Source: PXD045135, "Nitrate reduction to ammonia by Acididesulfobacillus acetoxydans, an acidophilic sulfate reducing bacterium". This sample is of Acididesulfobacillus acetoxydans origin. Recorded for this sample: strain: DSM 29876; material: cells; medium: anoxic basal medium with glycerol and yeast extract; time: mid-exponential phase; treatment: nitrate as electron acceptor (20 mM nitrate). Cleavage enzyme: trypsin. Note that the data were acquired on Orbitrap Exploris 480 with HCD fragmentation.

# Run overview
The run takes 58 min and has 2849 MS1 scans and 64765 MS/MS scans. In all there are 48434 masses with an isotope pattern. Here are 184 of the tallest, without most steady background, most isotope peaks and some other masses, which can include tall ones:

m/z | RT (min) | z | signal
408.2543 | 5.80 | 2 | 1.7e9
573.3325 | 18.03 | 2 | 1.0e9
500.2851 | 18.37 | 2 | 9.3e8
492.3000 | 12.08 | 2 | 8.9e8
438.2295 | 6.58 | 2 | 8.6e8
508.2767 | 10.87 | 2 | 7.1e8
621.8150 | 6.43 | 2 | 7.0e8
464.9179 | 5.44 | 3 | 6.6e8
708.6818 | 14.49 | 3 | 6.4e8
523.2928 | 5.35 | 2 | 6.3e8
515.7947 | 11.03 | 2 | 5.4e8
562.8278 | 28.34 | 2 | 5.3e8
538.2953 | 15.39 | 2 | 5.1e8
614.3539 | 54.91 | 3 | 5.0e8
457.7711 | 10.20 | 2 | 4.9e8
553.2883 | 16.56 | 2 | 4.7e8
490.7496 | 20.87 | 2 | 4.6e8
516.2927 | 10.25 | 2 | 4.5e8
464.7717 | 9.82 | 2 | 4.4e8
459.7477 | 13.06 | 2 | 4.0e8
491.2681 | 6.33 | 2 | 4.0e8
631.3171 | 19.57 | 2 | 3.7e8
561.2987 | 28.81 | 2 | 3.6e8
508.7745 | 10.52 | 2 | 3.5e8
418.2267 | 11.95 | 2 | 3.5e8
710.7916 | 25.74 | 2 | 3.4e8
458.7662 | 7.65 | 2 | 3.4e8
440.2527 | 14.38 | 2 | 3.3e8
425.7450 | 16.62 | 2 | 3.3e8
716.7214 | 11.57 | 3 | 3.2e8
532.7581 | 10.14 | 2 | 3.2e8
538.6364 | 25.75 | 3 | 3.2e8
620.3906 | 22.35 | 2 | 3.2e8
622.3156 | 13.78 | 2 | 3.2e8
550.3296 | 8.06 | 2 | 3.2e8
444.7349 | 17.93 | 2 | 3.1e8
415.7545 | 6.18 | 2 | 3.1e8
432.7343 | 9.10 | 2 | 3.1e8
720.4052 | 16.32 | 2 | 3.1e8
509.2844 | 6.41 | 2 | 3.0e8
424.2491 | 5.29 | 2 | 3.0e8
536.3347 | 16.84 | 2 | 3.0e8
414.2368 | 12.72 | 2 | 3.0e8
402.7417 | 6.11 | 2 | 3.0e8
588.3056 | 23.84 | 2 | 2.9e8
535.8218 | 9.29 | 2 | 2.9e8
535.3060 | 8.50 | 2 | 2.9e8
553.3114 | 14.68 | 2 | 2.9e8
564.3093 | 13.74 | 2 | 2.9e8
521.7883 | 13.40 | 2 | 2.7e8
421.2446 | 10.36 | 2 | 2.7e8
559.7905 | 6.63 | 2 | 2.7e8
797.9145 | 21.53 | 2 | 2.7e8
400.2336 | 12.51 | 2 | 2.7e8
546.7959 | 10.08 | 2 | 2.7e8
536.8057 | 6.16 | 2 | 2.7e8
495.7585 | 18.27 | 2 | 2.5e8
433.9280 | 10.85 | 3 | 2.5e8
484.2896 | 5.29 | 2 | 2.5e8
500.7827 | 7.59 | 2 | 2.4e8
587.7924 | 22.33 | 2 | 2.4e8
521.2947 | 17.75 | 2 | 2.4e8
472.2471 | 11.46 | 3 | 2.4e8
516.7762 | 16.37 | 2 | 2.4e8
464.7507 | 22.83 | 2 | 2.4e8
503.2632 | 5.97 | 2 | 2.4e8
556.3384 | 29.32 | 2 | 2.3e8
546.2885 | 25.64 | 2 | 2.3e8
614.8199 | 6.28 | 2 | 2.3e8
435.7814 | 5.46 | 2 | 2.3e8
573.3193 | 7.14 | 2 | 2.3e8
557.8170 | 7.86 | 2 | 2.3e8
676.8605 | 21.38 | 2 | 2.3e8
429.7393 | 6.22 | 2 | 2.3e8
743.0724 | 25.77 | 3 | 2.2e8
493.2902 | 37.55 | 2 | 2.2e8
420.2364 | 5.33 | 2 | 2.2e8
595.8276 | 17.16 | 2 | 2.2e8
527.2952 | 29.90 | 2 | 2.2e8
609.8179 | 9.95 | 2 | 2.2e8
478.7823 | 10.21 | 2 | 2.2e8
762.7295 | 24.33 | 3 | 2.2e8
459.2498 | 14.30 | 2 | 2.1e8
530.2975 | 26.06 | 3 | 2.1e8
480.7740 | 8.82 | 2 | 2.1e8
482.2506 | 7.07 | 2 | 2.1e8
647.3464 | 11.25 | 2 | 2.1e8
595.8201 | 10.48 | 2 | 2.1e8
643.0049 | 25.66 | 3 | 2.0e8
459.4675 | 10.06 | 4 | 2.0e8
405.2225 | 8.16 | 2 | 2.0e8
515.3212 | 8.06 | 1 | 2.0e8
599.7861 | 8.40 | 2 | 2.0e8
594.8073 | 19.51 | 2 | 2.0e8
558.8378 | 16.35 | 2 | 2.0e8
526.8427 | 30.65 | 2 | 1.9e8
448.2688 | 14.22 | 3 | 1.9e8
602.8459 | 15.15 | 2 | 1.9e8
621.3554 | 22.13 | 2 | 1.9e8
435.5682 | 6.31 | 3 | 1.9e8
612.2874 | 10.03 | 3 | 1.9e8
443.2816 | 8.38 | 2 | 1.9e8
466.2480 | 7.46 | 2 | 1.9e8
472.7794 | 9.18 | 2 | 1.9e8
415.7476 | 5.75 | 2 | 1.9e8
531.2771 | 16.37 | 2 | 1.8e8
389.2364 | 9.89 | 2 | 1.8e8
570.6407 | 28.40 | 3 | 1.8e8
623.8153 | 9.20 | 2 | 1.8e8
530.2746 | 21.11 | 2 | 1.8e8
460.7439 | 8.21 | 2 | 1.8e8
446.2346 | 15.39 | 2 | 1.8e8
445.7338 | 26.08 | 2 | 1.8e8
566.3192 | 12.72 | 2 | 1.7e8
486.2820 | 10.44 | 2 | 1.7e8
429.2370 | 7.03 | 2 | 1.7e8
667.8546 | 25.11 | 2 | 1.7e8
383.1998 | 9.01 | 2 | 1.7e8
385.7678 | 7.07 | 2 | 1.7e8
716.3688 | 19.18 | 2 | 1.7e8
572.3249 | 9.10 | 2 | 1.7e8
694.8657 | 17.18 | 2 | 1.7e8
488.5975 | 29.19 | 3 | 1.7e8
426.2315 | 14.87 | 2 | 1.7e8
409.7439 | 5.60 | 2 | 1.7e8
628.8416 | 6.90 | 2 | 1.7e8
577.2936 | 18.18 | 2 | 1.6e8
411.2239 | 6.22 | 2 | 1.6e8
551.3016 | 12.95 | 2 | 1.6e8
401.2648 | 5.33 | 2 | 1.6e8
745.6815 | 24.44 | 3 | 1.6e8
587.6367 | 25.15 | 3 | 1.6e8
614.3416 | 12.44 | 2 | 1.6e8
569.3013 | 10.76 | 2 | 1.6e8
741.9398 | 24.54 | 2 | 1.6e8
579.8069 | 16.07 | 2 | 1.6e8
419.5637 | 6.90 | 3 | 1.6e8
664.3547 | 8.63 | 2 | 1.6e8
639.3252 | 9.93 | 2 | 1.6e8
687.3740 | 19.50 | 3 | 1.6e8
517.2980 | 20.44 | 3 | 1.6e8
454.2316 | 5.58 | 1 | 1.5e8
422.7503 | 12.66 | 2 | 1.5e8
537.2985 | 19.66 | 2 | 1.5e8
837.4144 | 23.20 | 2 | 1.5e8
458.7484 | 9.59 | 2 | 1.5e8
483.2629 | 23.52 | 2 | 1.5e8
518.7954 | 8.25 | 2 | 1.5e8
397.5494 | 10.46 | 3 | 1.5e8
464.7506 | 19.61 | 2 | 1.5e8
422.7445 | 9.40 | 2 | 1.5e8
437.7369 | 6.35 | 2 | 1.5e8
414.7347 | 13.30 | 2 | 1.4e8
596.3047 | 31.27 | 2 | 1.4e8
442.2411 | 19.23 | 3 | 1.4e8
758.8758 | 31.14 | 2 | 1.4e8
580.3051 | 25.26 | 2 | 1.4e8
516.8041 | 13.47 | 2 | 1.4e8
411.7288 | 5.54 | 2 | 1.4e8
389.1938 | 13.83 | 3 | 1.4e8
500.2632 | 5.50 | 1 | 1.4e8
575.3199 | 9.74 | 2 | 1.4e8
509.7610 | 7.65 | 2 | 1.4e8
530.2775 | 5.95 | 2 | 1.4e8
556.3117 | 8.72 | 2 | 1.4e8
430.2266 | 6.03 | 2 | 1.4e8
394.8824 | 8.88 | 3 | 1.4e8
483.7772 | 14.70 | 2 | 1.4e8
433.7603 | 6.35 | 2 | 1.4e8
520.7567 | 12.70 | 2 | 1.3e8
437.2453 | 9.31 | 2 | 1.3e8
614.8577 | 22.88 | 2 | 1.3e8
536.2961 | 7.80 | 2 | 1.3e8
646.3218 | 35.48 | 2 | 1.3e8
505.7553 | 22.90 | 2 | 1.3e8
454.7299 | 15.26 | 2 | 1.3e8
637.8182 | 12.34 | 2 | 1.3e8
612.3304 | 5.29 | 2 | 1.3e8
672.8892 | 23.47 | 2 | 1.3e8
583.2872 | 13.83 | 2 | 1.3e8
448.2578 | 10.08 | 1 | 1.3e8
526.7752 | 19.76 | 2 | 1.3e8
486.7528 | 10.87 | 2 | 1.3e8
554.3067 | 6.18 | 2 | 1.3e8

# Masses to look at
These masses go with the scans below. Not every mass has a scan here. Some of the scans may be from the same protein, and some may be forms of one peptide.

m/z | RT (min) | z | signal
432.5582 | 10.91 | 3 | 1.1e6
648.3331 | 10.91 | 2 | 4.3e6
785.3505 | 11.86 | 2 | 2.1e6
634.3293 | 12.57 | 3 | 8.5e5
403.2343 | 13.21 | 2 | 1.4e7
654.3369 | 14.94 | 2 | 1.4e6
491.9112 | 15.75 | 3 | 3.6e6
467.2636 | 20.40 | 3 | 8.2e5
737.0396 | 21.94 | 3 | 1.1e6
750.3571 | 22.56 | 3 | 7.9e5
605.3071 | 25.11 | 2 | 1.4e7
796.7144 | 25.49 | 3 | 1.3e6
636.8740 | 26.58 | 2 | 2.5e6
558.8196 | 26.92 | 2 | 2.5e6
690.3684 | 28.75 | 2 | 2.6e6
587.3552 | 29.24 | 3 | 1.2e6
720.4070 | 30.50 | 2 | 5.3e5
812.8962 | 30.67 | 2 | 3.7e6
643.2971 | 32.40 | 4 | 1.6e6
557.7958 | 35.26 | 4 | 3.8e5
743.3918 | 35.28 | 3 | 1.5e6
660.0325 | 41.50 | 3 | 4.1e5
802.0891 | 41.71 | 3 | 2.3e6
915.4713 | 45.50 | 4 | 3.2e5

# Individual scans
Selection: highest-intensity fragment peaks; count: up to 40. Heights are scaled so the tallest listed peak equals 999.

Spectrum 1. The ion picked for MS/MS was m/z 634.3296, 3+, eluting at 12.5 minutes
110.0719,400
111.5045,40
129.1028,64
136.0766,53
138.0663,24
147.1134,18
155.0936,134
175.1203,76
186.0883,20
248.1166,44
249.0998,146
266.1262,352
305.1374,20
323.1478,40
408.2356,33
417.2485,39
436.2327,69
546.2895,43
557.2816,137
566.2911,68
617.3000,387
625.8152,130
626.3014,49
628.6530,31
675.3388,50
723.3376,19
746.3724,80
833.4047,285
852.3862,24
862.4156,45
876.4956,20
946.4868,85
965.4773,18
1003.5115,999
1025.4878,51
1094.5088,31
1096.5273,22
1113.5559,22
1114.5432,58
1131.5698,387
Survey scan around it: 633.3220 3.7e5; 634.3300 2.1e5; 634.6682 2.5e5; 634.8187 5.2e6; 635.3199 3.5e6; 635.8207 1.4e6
Suggested sequence: KGNKITYAYDDDELKK
Match confidence: 90%
Annotated peaks: 147.1134 (y1); 862.4156 (y7); 1025.4878 (y8); 1096.5273 (y9); 876.4956 (b8); 129.1028 (y1-H2O); 626.3014 (b11-H2O^2); 628.6530 (precursor-NH3^3); 136.0766 (imm Y)
Apparently also in the isolation window: HQGISAEELER (2+, m/z 634.82): 175.1203 (y1); 266.1262 (b2); 323.1478 (b3); 417.2485 (y3); 436.2327 (b4); 546.2895 (y4); 746.3724 (y6); 833.4047 (y7); 852.3862 (b8); 946.4868 (y8); 965.4773 (b9); 1003.5115 (y9); 1094.5088 (b10); 1131.5698 (y10)

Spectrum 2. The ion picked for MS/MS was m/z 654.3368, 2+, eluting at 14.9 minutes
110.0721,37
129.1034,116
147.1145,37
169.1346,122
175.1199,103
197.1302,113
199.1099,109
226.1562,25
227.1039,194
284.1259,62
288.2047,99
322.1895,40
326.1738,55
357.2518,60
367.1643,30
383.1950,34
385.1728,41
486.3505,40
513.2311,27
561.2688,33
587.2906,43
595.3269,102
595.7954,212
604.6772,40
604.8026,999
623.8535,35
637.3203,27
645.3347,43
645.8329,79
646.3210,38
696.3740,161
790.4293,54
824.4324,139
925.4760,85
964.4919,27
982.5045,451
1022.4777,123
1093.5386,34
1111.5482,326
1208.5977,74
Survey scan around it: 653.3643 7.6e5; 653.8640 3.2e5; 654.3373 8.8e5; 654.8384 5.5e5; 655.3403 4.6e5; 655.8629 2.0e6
Suggested sequence: VPEGTQTSSVFR
Match confidence: 99%
Annotated peaks: 175.1199 (y1); 322.1895 (y2); 595.3269 (y5); 696.3740 (y6); 824.4324 (y7); 925.4760 (y8); 982.5045 (y9); 1111.5482 (y10); 1208.5977 (y11); 604.8026 (y11^2); 197.1302 (b2); 326.1738 (b3); 383.1950 (b4); 964.4919 (y9-H2O); 1093.5386 (y10-H2O); 595.7954 (y11-H2O^2); 169.1346 (a2); 645.3347 (precursor-H2O^2); 199.1099 (int PE-CO); 227.1039 (int PE); 284.1259 (int PEG); 385.1728 (int PEGT); 513.2311 (int PEGTQ)

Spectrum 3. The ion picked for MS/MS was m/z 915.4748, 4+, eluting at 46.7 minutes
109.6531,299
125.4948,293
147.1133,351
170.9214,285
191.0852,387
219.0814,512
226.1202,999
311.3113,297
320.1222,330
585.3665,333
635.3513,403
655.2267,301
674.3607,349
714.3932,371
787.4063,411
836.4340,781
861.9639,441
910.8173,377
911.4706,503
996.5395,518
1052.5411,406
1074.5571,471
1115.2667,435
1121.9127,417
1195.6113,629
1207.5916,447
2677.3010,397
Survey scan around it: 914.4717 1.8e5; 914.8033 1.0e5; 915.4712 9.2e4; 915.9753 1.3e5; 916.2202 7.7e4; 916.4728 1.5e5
Suggested sequence: no confident match

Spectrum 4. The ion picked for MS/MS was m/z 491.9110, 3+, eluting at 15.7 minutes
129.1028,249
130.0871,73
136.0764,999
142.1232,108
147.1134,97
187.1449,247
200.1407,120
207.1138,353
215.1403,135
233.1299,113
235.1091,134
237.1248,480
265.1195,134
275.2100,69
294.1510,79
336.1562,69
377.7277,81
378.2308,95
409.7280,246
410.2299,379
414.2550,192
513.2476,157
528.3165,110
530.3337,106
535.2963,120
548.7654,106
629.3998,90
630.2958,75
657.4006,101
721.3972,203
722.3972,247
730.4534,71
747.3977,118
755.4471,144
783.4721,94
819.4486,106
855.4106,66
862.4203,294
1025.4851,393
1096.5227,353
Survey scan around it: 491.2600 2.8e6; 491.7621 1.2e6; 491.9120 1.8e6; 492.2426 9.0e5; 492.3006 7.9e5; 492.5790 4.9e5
Compared with scan 1, the neutral mass is about 427.26 Da lighter. The peaks in common include that scan's y1, y7, y8 and y9.
Suggested sequence: ITYAYDDDELKK
Match confidence: 99%
Annotated peaks: 147.1134 (y1); 275.2100 (y2); 747.3977 (y6); 862.4203 (y7); 1025.4851 (y8); 513.2476 (y8^2); 1096.5227 (y9); 548.7654 (y9^2); 630.2958 (y10^2); 215.1403 (b2); 129.1028 (y1-H2O); 130.0871 (y1-NH3); 187.1449 (a2); 207.1138 (int YA-CO); 235.1091 (int YA); 237.1248 (int TY-CO); 265.1195 (int TY); 336.1562 (int TYA); 136.0764 (imm Y)

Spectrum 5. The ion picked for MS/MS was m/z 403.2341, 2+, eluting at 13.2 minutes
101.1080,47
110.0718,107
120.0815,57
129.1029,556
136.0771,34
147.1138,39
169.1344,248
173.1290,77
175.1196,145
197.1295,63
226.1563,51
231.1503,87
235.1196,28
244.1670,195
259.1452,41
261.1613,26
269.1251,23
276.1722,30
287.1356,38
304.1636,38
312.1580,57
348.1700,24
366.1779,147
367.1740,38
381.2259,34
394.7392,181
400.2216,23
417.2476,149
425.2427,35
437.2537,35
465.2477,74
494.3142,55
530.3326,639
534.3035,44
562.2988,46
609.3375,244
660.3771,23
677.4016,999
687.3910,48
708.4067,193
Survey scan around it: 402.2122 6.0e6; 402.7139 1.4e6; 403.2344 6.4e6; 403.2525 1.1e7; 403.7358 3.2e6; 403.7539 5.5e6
Suggested sequence: PVDIHPK
Match confidence: 99%
Annotated peaks: 147.1138 (y1); 244.1670 (y2); 381.2259 (y3); 494.3142 (y4); 609.3375 (y5); 708.4067 (y6); 197.1295 (b2); 312.1580 (b3); 425.2427 (b4); 562.2988 (b5); 129.1029 (y1-H2O); 226.1563 (y2-H2O); 169.1344 (a2); 534.3035 (a5); 366.1779 (int DIH); 465.2477 (int VDIH); 101.1080 (imm K); 110.0718 (imm H)

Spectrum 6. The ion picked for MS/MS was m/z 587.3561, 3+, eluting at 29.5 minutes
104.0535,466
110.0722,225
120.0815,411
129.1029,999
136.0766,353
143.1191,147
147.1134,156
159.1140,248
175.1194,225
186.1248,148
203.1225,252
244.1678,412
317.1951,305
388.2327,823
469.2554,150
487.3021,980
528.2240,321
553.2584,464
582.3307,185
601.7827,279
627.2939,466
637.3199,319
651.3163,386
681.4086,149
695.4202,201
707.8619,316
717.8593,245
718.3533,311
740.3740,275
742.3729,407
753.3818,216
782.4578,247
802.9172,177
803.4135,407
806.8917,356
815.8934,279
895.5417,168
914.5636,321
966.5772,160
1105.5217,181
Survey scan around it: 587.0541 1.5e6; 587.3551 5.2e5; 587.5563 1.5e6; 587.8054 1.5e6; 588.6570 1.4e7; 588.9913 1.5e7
Suggested sequence: LGKPAVEVALTVLHAGGK
Match confidence: 90%
Annotated peaks: 147.1134 (y1); 469.2554 (y5); 681.4086 (y7); 782.4578 (y8); 895.5417 (y9); 966.5772 (y10); 695.4202 (b7); 129.1029 (y1-H2O); 186.1248 (y2-H2O); 143.1191 (a2); 110.0722 (imm H)

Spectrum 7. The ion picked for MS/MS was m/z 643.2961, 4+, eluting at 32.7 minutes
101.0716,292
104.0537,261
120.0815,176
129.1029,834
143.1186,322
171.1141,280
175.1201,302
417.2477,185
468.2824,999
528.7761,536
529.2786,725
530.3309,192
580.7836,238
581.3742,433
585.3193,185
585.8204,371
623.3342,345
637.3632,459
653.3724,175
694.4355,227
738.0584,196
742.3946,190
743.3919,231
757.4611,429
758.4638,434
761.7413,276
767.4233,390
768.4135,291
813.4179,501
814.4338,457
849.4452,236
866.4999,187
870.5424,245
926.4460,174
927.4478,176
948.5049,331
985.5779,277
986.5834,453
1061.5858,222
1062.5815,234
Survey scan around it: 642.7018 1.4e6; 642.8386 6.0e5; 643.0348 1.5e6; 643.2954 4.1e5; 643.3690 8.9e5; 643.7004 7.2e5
Suggested sequence: not identified
Several fragments fit a peptide of similar m/z: AAIRNESAKDLLNLLER (3+, m/z 642.70): 175.1201 (y1); 417.2477 (y3); 530.3309 (y4); 757.4611 (y6); 813.4179 (b8); 870.5424 (y7)

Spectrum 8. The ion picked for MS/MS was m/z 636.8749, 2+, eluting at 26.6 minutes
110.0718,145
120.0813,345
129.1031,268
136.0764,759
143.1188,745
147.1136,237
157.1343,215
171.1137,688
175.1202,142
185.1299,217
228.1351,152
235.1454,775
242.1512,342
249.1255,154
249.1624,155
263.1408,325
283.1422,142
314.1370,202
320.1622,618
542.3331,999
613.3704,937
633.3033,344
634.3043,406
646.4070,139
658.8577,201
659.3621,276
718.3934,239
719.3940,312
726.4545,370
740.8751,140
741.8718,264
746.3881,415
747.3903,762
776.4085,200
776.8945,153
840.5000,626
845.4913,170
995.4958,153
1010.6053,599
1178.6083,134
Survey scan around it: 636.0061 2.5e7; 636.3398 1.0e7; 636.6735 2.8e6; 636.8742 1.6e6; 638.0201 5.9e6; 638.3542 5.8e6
Suggested sequence: VYGLNIAPANIK
Match confidence: 99%
Annotated peaks: 147.1136 (y1); 542.3331 (y5); 613.3704 (y6); 726.4545 (y7); 840.5000 (y8); 1010.6053 (y10); 263.1408 (b2); 320.1622 (b3); 129.1031 (y1-H2O); 235.1454 (a2); 143.1188 (int GL-CO); 157.1343 (int IA-CO); 171.1137 (int GL); 185.1299 (int IA); 228.1351 (int LN); 283.1422 (int PAN); 136.0764 (imm Y)

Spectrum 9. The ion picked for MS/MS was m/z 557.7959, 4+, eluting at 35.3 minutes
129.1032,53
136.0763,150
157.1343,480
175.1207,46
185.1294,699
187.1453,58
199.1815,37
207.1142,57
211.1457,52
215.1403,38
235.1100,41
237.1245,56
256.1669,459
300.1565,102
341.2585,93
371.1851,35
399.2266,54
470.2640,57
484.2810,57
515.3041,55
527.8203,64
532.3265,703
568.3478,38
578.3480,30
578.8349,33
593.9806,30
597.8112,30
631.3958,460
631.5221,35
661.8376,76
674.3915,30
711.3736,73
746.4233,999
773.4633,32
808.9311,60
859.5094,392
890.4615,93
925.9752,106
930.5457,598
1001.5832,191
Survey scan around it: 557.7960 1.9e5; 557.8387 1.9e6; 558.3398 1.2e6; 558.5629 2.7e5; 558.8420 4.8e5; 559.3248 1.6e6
Compared with scan 4, the neutral mass is about 754.44 Da heavier. Shared peaks include that scan's b2. Shifted by that mass, divided by the ion's charge: that scan's y8^2 to 890.4615 (y15^2 here), y9^2 to 925.9752 (y16^2 here).
Suggested sequence: ITYAYDDDELKKVLETVGR
Match confidence: 90%
Annotated peaks: 175.1207 (y1); 674.3915 (y6); 773.4633 (y7); 808.9311 (y14^2); 890.4615 (y15^2); 593.9806 (y15^3); 925.9752 (y16^2); 215.1403 (b2); 187.1453 (a2); 136.0763 (imm Y)
Apparently also in the isolation window: LAAIDVPFLR (2+, m/z 557.84): 185.1294 (b2); 256.1669 (b3); 484.2810 (b5); 532.3265 (y4); 631.3958 (y5); 746.4233 (y6); 859.5094 (y7); 930.5457 (y8); 1001.5832 (y9)

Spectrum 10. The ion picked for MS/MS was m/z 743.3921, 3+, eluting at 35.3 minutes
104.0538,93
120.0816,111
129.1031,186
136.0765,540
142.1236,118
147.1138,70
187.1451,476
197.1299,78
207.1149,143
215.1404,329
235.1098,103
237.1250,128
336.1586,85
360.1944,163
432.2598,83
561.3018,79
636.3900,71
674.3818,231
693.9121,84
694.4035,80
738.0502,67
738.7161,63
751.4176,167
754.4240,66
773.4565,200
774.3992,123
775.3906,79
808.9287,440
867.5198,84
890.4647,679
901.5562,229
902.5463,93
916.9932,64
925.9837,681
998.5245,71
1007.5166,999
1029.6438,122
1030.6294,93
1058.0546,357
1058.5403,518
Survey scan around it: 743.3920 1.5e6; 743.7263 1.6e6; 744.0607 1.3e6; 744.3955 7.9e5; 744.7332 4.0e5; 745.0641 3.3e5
Same neutral mass as scan 9, in a different charge state and at about the same time. Recurring here: that scan's b2, y6, y7, y14^2, y15^2 and y16^2.
Suggested sequence: ITYAYDDDELKKVLETVGR
Match confidence: 99%
Annotated peaks: 432.2598 (y4); 561.3018 (y5); 674.3818 (y6); 773.4565 (y7); 901.5562 (y8); 1029.6438 (y9); 636.3900 (y11^2); 693.9121 (y12^2); 751.4176 (y13^2); 808.9287 (y14^2); 890.4647 (y15^2); 925.9837 (y16^2); 1007.5166 (y17^2); 215.1404 (b2); 197.1299 (b2-H2O); 360.1944 (b3-H2O); 187.1451 (a2); 207.1149 (int YA-CO); 235.1098 (int YA); 336.1586 (int TYA); 136.0765 (imm Y)

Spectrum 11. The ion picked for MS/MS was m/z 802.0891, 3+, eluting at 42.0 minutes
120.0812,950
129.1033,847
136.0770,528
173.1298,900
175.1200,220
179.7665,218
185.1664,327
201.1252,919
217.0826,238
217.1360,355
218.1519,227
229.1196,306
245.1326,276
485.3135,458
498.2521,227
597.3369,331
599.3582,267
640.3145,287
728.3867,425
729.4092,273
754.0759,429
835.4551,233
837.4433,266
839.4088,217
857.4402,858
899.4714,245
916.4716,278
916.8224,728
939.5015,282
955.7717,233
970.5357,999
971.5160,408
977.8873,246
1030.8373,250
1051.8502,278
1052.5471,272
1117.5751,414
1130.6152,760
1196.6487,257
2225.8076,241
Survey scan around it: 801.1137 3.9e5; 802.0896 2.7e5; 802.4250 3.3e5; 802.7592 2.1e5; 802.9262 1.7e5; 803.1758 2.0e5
Suggested sequence: SIVESVTADGLNTFLEENPAVAK
Match confidence: 90%
Annotated peaks: 218.1519 (y2); 485.3135 (y5); 599.3582 (y6); 728.3867 (y7); 857.4402 (y8); 970.5357 (y9); 1117.5751 (y10); 201.1252 (b2); 129.1033 (y1-H2O); 498.2521 (b5-H2O); 597.3369 (b6-H2O); 173.1298 (a2); 217.0826 (int ES); 229.1196 (int VE); 120.0812 (imm F)

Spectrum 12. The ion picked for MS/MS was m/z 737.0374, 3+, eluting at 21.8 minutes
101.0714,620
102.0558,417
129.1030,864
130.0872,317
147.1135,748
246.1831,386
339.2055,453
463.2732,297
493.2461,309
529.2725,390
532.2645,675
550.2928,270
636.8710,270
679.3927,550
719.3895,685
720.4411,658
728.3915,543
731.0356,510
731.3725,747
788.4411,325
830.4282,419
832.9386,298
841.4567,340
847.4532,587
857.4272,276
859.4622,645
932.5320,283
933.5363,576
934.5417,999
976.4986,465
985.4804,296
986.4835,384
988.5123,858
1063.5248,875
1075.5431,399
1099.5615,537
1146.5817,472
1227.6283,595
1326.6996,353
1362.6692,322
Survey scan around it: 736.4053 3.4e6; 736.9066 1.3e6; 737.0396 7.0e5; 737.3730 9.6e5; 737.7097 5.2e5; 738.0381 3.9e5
Suggested sequence: ELLREFAESASEQQQMGKK
Match confidence: 99%
Annotated peaks: 147.1135 (y1); 463.2732 (y4); 719.3895 (y6); 847.4532 (y7); 976.4986 (y8); 1063.5248 (y9); 532.2645 (y9^2); 788.4411 (b6); 859.4622 (b7); 988.5123 (b8); 1075.5431 (b9); 1146.5817 (b10); 1362.6692 (b12); 129.1030 (y1-H2O); 130.0872 (y1-NH3); 830.4282 (y7-NH3); 841.4567 (b7-H2O); 529.2725 (b9-H2O^2); 102.0558 (a1); 731.0356 (precursor-H2O^3); 731.3725 (precursor-NH3^3); 101.0714 (imm Q)

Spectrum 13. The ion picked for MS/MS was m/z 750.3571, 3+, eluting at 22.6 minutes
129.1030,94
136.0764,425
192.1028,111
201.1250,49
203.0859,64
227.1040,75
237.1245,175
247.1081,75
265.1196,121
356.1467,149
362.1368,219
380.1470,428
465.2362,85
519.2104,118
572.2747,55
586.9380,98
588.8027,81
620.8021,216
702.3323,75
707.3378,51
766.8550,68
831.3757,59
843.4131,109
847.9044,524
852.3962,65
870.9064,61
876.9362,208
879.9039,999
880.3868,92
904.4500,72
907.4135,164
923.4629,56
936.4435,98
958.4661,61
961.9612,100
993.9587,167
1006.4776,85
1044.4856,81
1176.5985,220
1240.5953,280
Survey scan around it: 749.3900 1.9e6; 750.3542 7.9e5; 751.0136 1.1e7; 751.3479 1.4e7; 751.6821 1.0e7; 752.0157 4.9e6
Suggested sequence: MAMYPEFEGREDGYKGLQK
Match confidence: 60%
Annotated peaks: 876.9362 (y15^2); 958.4661 (y16^2); 203.0859 (b2); 129.1030 (y1-H2O); 1176.5985 (y10-NH3); 588.8027 (y10-NH3^2); 136.0764 (imm Y)
Apparently also in the isolation window: YTDLPEEYPHVAEFHTM(+15.99)R (3+, m/z 751.01): 265.1196 (b2); 380.1470 (b3); 907.4135 (y7); 1006.4776 (y8); 1240.5953 (y10)

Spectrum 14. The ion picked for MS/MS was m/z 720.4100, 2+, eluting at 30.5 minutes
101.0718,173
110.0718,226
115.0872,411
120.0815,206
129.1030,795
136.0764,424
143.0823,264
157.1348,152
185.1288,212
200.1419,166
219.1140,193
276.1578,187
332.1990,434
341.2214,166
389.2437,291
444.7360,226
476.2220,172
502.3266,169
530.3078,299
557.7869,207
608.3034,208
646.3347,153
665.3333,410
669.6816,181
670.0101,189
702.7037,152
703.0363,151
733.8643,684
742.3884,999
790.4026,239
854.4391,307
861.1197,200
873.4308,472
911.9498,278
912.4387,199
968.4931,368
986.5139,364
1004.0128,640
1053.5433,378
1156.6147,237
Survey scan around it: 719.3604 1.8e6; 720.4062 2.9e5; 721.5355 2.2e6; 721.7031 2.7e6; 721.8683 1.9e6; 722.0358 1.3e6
Suggested sequence: IAVGLLMPDAGQVR
Match confidence: 99%
Annotated peaks: 530.3078 (y5); 742.3884 (y7); 873.4308 (y8); 986.5139 (y9); 1156.6147 (y11); 185.1288 (b2); 341.2214 (b4); 157.1348 (a2); 101.0718 (imm Q)

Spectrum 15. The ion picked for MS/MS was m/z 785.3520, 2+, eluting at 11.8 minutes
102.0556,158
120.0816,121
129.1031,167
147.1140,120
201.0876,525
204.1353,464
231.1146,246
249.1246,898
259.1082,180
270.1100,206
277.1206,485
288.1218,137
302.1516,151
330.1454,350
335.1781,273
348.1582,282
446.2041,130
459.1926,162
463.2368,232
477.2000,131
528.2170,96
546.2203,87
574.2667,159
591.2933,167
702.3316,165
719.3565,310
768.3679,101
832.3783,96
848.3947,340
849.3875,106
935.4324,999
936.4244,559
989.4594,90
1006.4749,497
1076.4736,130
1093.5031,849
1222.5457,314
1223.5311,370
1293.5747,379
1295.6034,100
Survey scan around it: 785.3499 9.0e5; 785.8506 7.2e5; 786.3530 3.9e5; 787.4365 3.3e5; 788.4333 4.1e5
Suggested sequence: EFAESASEQQQMGK
Match confidence: 99%
Annotated peaks: 147.1140 (y1); 204.1353 (y2); 335.1781 (y3); 463.2368 (y4); 591.2933 (y5); 719.3565 (y6); 848.3947 (y7); 935.4324 (y8); 1006.4749 (y9); 1093.5031 (y10); 1222.5457 (y11); 1293.5747 (y12); 277.1206 (b2); 348.1582 (b3); 477.2000 (b4); 129.1031 (y1-H2O); 574.2667 (y5-NH3); 702.3316 (y6-NH3); 1076.4736 (y10-NH3); 259.1082 (b2-H2O); 330.1454 (b3-H2O); 459.1926 (b4-H2O); 546.2203 (b5-H2O); 102.0556 (a1); 249.1246 (a2); 201.0876 (int AE); 270.1100 (int AES-H2O); 288.1218 (int AES); 120.0816 (imm F)

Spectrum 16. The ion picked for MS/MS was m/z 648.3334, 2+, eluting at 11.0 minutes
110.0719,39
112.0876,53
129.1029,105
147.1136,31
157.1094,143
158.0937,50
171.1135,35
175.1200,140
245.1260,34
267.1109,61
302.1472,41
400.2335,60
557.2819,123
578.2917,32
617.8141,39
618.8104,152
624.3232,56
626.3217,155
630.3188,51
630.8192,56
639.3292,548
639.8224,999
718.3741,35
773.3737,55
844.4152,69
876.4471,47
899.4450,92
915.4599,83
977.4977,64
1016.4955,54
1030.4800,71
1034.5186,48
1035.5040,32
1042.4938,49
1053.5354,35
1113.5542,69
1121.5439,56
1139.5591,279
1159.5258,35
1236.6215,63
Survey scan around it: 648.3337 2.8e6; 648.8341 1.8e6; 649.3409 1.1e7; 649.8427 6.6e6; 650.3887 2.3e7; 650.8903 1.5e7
Suggested sequence: RPGMYIGTTGSR
Match confidence: 99%
Annotated peaks: 175.1200 (y1); 578.2917 (y6); 1042.4938 (y10); 1139.5591 (y11); 718.3741 (b6); 876.4471 (b8); 977.4977 (b9); 1034.5186 (b10); 1121.5439 (b11); 157.1094 (y1-H2O); 158.0937 (y1-NH3); 245.1260 (y2-NH3); 302.1472 (y3-NH3); 1016.4955 (b10-H2O); 639.3292 (precursor-H2O^2); 639.8224 (precursor-NH3^2); 171.1135 (int IG); 112.0876 (imm R-NH3)

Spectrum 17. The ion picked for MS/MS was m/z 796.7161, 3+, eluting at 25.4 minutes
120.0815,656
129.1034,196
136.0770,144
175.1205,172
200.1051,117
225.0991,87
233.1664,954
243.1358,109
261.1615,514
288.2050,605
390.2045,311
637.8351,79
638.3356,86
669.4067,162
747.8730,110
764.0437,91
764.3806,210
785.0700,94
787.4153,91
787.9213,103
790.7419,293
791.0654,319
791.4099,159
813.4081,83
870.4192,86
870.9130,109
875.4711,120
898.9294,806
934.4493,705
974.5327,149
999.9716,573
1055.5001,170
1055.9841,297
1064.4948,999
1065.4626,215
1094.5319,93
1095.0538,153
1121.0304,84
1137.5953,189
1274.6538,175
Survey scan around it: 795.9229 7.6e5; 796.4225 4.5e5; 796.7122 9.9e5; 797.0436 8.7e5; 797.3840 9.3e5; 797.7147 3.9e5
Suggested sequence: FLEMAGNMGYHYVNKTEDIR
Match confidence: 99%
Annotated peaks: 175.1205 (y1); 288.2050 (y2); 875.4711 (y7); 974.5327 (y8); 1137.5953 (y9); 1274.6538 (y10); 637.8351 (y10^2); 747.8730 (y12^2); 870.4192 (y14^2); 898.9294 (y15^2); 934.4493 (y16^2); 999.9716 (y17^2); 1064.4948 (y18^2); 1121.0304 (y19^2); 261.1615 (b2); 390.2045 (b3); 1055.9841 (y18-NH3^2); 233.1664 (a2); 243.1358 (int LE); 120.0815 (imm F); 136.0770 (imm Y); 638.3356 (y10^2 isotope); 870.9130 (y14^2 isotope)

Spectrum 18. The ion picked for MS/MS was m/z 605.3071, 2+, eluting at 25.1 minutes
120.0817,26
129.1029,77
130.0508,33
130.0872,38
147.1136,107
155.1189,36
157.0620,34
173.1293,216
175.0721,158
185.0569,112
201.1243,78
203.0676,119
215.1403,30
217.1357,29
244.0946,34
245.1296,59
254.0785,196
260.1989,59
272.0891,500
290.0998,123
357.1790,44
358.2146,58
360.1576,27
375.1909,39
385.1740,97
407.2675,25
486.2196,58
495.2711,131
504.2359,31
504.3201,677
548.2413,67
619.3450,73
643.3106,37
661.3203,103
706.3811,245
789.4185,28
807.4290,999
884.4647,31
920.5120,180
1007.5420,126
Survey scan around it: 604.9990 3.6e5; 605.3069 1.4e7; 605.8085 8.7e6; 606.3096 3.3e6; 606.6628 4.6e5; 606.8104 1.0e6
Suggested sequence: DSSITSDPFIK
Match confidence: 99%
Annotated peaks: 147.1136 (y1); 260.1989 (y2); 407.2675 (y3); 504.3201 (y4); 619.3450 (y5); 706.3811 (y6); 807.4290 (y7); 920.5120 (y8); 1007.5420 (y9); 203.0676 (b2); 290.0998 (b3); 504.2359 (b5); 129.1029 (y1-H2O); 130.0872 (y1-NH3); 789.4185 (y7-H2O); 495.2711 (y9-H2O^2); 185.0569 (b2-H2O); 272.0891 (b3-H2O); 385.1740 (b4-H2O); 486.2196 (b5-H2O); 175.0721 (a2); 173.1293 (int SI-CO); 201.1243 (int SI); 215.1403 (int IT); 217.1357 (int PF-CO); 245.1296 (int PF); 358.2146 (int PFI); 360.1576 (int DPF); 120.0817 (imm F)

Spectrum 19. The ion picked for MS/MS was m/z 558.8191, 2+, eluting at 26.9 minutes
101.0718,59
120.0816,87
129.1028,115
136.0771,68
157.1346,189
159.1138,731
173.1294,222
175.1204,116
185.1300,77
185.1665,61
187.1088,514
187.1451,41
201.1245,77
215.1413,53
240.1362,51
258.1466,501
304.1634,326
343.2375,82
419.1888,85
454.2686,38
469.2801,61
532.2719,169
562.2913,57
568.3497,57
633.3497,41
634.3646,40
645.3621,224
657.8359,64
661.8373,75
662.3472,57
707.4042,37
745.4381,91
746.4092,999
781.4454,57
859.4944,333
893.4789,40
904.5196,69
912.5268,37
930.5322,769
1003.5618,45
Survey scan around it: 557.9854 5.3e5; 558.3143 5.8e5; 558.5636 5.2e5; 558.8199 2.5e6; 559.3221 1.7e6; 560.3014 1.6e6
Suggested sequence: SVAITLLDER
Match confidence: 99%
Annotated peaks: 175.1204 (y1); 304.1634 (y2); 419.1888 (y3); 532.2719 (y4); 645.3621 (y5); 746.4092 (y6); 859.4944 (y7); 930.5322 (y8); 187.1088 (b2); 258.1466 (b3); 912.5268 (y8-H2O); 240.1362 (b3-H2O); 454.2686 (b5-H2O); 159.1138 (a2); 157.1346 (int AI-CO); 185.1300 (int AI); 187.1451 (int IT-CO); 215.1413 (int IT)

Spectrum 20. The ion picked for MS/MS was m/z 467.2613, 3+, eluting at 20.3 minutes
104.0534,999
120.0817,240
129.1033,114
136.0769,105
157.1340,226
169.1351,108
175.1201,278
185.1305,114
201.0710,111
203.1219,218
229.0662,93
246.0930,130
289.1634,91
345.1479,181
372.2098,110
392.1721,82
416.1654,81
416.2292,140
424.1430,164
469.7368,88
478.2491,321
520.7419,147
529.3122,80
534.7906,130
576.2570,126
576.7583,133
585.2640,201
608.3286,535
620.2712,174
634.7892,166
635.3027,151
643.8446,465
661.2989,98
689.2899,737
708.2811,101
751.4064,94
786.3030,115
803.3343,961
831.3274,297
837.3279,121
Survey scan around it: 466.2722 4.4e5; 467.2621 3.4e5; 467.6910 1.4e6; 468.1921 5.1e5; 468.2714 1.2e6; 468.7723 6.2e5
Suggested sequence: IAFLPDRGHFAR
Match confidence: 99%
Annotated peaks: 175.1201 (y1); 372.2098 (y6^2); 478.2491 (y8^2); 534.7906 (y9^2); 608.3286 (y10^2); 643.8446 (y11^2); 185.1305 (b2); 469.7368 (y8-NH3^2); 157.1340 (a2); 120.0817 (imm F)

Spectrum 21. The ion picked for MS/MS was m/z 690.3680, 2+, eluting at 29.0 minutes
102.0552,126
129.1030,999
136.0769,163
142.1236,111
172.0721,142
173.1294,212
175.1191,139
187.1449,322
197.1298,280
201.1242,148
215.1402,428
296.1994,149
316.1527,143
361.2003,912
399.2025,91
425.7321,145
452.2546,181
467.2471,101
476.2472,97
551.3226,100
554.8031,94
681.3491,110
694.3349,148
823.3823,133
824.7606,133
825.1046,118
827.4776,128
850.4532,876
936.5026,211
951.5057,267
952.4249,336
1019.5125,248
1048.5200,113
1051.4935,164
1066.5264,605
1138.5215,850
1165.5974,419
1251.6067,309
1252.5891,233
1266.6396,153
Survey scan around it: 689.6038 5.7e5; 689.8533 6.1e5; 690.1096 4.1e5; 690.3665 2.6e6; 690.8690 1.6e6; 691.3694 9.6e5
Suggested sequence: ITVDTPAMVSAFK
Match confidence: 99%
Annotated peaks: 452.2546 (y4); 551.3226 (y5); 850.4532 (y8); 425.7321 (y8^2); 951.5057 (y9); 476.2472 (y9^2); 1066.5264 (y10); 1165.5974 (y11); 1266.6396 (y12); 215.1402 (b2); 129.1030 (y1-H2O); 467.2471 (y9-H2O^2); 1048.5200 (y10-H2O); 197.1298 (b2-H2O); 296.1994 (b3-H2O); 187.1449 (a2); 681.3491 (precursor-H2O^2); 173.1294 (int TV-CO); 201.1242 (int TV); 316.1527 (int TVD)
Apparently also in the isolation window: KLSVEEFADWR (2+, m/z 690.36): 175.1191 (y1); 361.2003 (y2); 694.3349 (y5); 823.3823 (y6); 952.4249 (y7); 1019.5125 (b9); 1051.4935 (y8); 1138.5215 (y9); 1251.6067 (y10)

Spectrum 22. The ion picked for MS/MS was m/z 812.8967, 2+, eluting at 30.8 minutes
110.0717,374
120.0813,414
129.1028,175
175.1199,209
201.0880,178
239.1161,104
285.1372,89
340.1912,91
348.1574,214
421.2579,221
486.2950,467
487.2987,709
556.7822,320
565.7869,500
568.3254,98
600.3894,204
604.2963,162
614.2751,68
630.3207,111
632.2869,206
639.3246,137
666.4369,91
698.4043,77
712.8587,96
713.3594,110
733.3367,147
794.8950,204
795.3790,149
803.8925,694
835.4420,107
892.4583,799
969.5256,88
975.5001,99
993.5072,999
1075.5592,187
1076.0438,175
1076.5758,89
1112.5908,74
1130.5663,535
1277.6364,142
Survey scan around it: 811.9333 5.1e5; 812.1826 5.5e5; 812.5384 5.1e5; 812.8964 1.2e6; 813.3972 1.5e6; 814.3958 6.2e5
Suggested sequence: EAFFHTGGIEDFVR
Match confidence: 99%
Annotated peaks: 175.1199 (y1); 421.2579 (y3); 835.4420 (y7); 892.4583 (y8); 993.5072 (y9); 1130.5663 (y10); 565.7869 (y10^2); 1277.6364 (y11); 639.3246 (y11^2); 712.8587 (y12^2); 201.0880 (b2); 348.1574 (b3); 632.2869 (b5); 733.3367 (b6); 975.5001 (y9-H2O); 556.7822 (y10-H2O^2); 630.3207 (y11-H2O^2); 614.2751 (b5-H2O); 604.2963 (a5); 803.8925 (precursor-H2O^2); 239.1161 (int HT); 285.1372 (int FH); 110.0717 (imm H); 120.0813 (imm F); 713.3594 (y12^2 isotope)

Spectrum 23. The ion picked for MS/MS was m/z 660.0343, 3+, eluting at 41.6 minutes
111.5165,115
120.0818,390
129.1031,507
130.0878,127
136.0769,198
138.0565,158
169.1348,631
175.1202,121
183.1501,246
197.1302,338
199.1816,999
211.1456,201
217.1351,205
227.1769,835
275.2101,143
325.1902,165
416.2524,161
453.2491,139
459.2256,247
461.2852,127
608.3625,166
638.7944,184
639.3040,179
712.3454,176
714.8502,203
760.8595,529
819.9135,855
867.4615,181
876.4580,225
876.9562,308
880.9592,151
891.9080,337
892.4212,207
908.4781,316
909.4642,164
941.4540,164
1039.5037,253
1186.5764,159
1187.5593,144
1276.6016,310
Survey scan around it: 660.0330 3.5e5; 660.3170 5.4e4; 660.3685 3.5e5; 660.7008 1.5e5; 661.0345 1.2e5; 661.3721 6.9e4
Suggested sequence: LIIPLNQFMGQDFWKK
Match confidence: 90%
Annotated peaks: 275.2101 (y2); 461.2852 (y3); 608.3625 (y4); 908.4781 (y7); 1039.5037 (y8); 1186.5764 (y9); 714.8502 (y11^2); 819.9135 (y13^2); 876.4580 (y14^2); 227.1769 (b2); 129.1031 (y1-H2O); 130.0878 (y1-NH3); 867.4615 (y14-H2O^2); 199.1816 (a2); 183.1501 (int IP-CO); 211.1456 (int IP); 325.1902 (int PLN); 453.2491 (int PLNQ); 120.0818 (imm F); 876.9562 (y14^2 isotope)

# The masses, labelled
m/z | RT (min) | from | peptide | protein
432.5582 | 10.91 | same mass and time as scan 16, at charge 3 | RPGMYIGTTGSR | gyrB
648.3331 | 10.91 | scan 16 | RPGMYIGTTGSR | gyrB
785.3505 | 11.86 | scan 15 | EFAESASEQQQMGK | dnaJ
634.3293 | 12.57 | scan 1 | KGNKITYAYDDDELKK | gyrB
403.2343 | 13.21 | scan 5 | PVDIHPK | gyrB
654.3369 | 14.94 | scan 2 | VPEGTQTSSVFR | dnaJ
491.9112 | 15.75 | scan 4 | ITYAYDDDELKK | gyrB
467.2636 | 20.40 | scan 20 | IAFLPDRGHFAR | ABC transporter (A0A8S0W4Y7)
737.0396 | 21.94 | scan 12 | ELLREFAESASEQQQMGKK | dnaJ
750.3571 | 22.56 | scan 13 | MAMYPEFEGREDGYKGLQK (uncertain) | Glycine betaine/carnitine/choline-binding protein OpuCC (A0A8S0X4S2), if the peptide is right
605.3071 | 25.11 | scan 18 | DSSITSDPFIK | Bacterial extracellular solute-binding protein (A0A8S0XBP5)
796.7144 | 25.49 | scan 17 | FLEMAGNMGYHYVNKTEDIR | FAD-dependent pyridine nucleotide-disulfide oxidoreductase (A0A8S0WHM5)
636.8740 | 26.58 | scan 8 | VYGLNIAPANIK | Glycine betaine/carnitine/choline-binding protein OpuCC (A0A8S0X4S2)
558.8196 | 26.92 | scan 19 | SVAITLLDER | gyrB
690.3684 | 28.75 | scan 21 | ITVDTPAMVSAFK | Bacterial extracellular solute-binding protein (A0A8S0XBP5)
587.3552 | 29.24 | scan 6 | LGKPAVEVALTVLHAGGK | gyrB
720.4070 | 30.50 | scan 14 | IAVGLLMPDAGQVR | ABC transporter (A0A8S0W4Y7)
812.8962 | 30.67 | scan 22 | EAFFHTGGIEDFVR | gyrB
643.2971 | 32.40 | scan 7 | unlabelled | -
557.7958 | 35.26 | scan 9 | ITYAYDDDELKKVLETVGR | gyrB
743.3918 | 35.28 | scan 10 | ITYAYDDDELKKVLETVGR | gyrB
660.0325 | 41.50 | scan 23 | LIIPLNQFMGQDFWKK | Bacterial extracellular solute-binding protein (A0A8S0XBP5)
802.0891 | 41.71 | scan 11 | SIVESVTADGLNTFLEENPAVAK | gyrB
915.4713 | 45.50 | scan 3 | unlabelled | -

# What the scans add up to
- Scans 1, 4, 5, 6, 9, 10, 11, 16, 19 and 22: 9 peptides of DNA gyrase subunit B (gyrB, A0A8S0WL58). These scans cover residues 63-74, 119-143, 241-250, 255-268, 388-410 and 579-601 of its 674 residues.
- Scans 2, 12 and 15: 3 peptides of Chaperone protein DnaJ (dnaJ, A0A8S0X2P3). These scans cover residues 296-307 and 342-360 of its 375 residues.
- Scans 14 and 20: 2 peptides of ABC transporter (DEACI_0903, A0A8S0W4Y7). These scans cover residues 49-62 and 76-87 of its 232 residues.
- Scans 18, 21 and 23: 3 peptides of Bacterial extracellular solute-binding protein (DEACI_0577, A0A8S0XBP5). These scans cover residues 117-132, 220-232 and 354-364 of its 424 residues.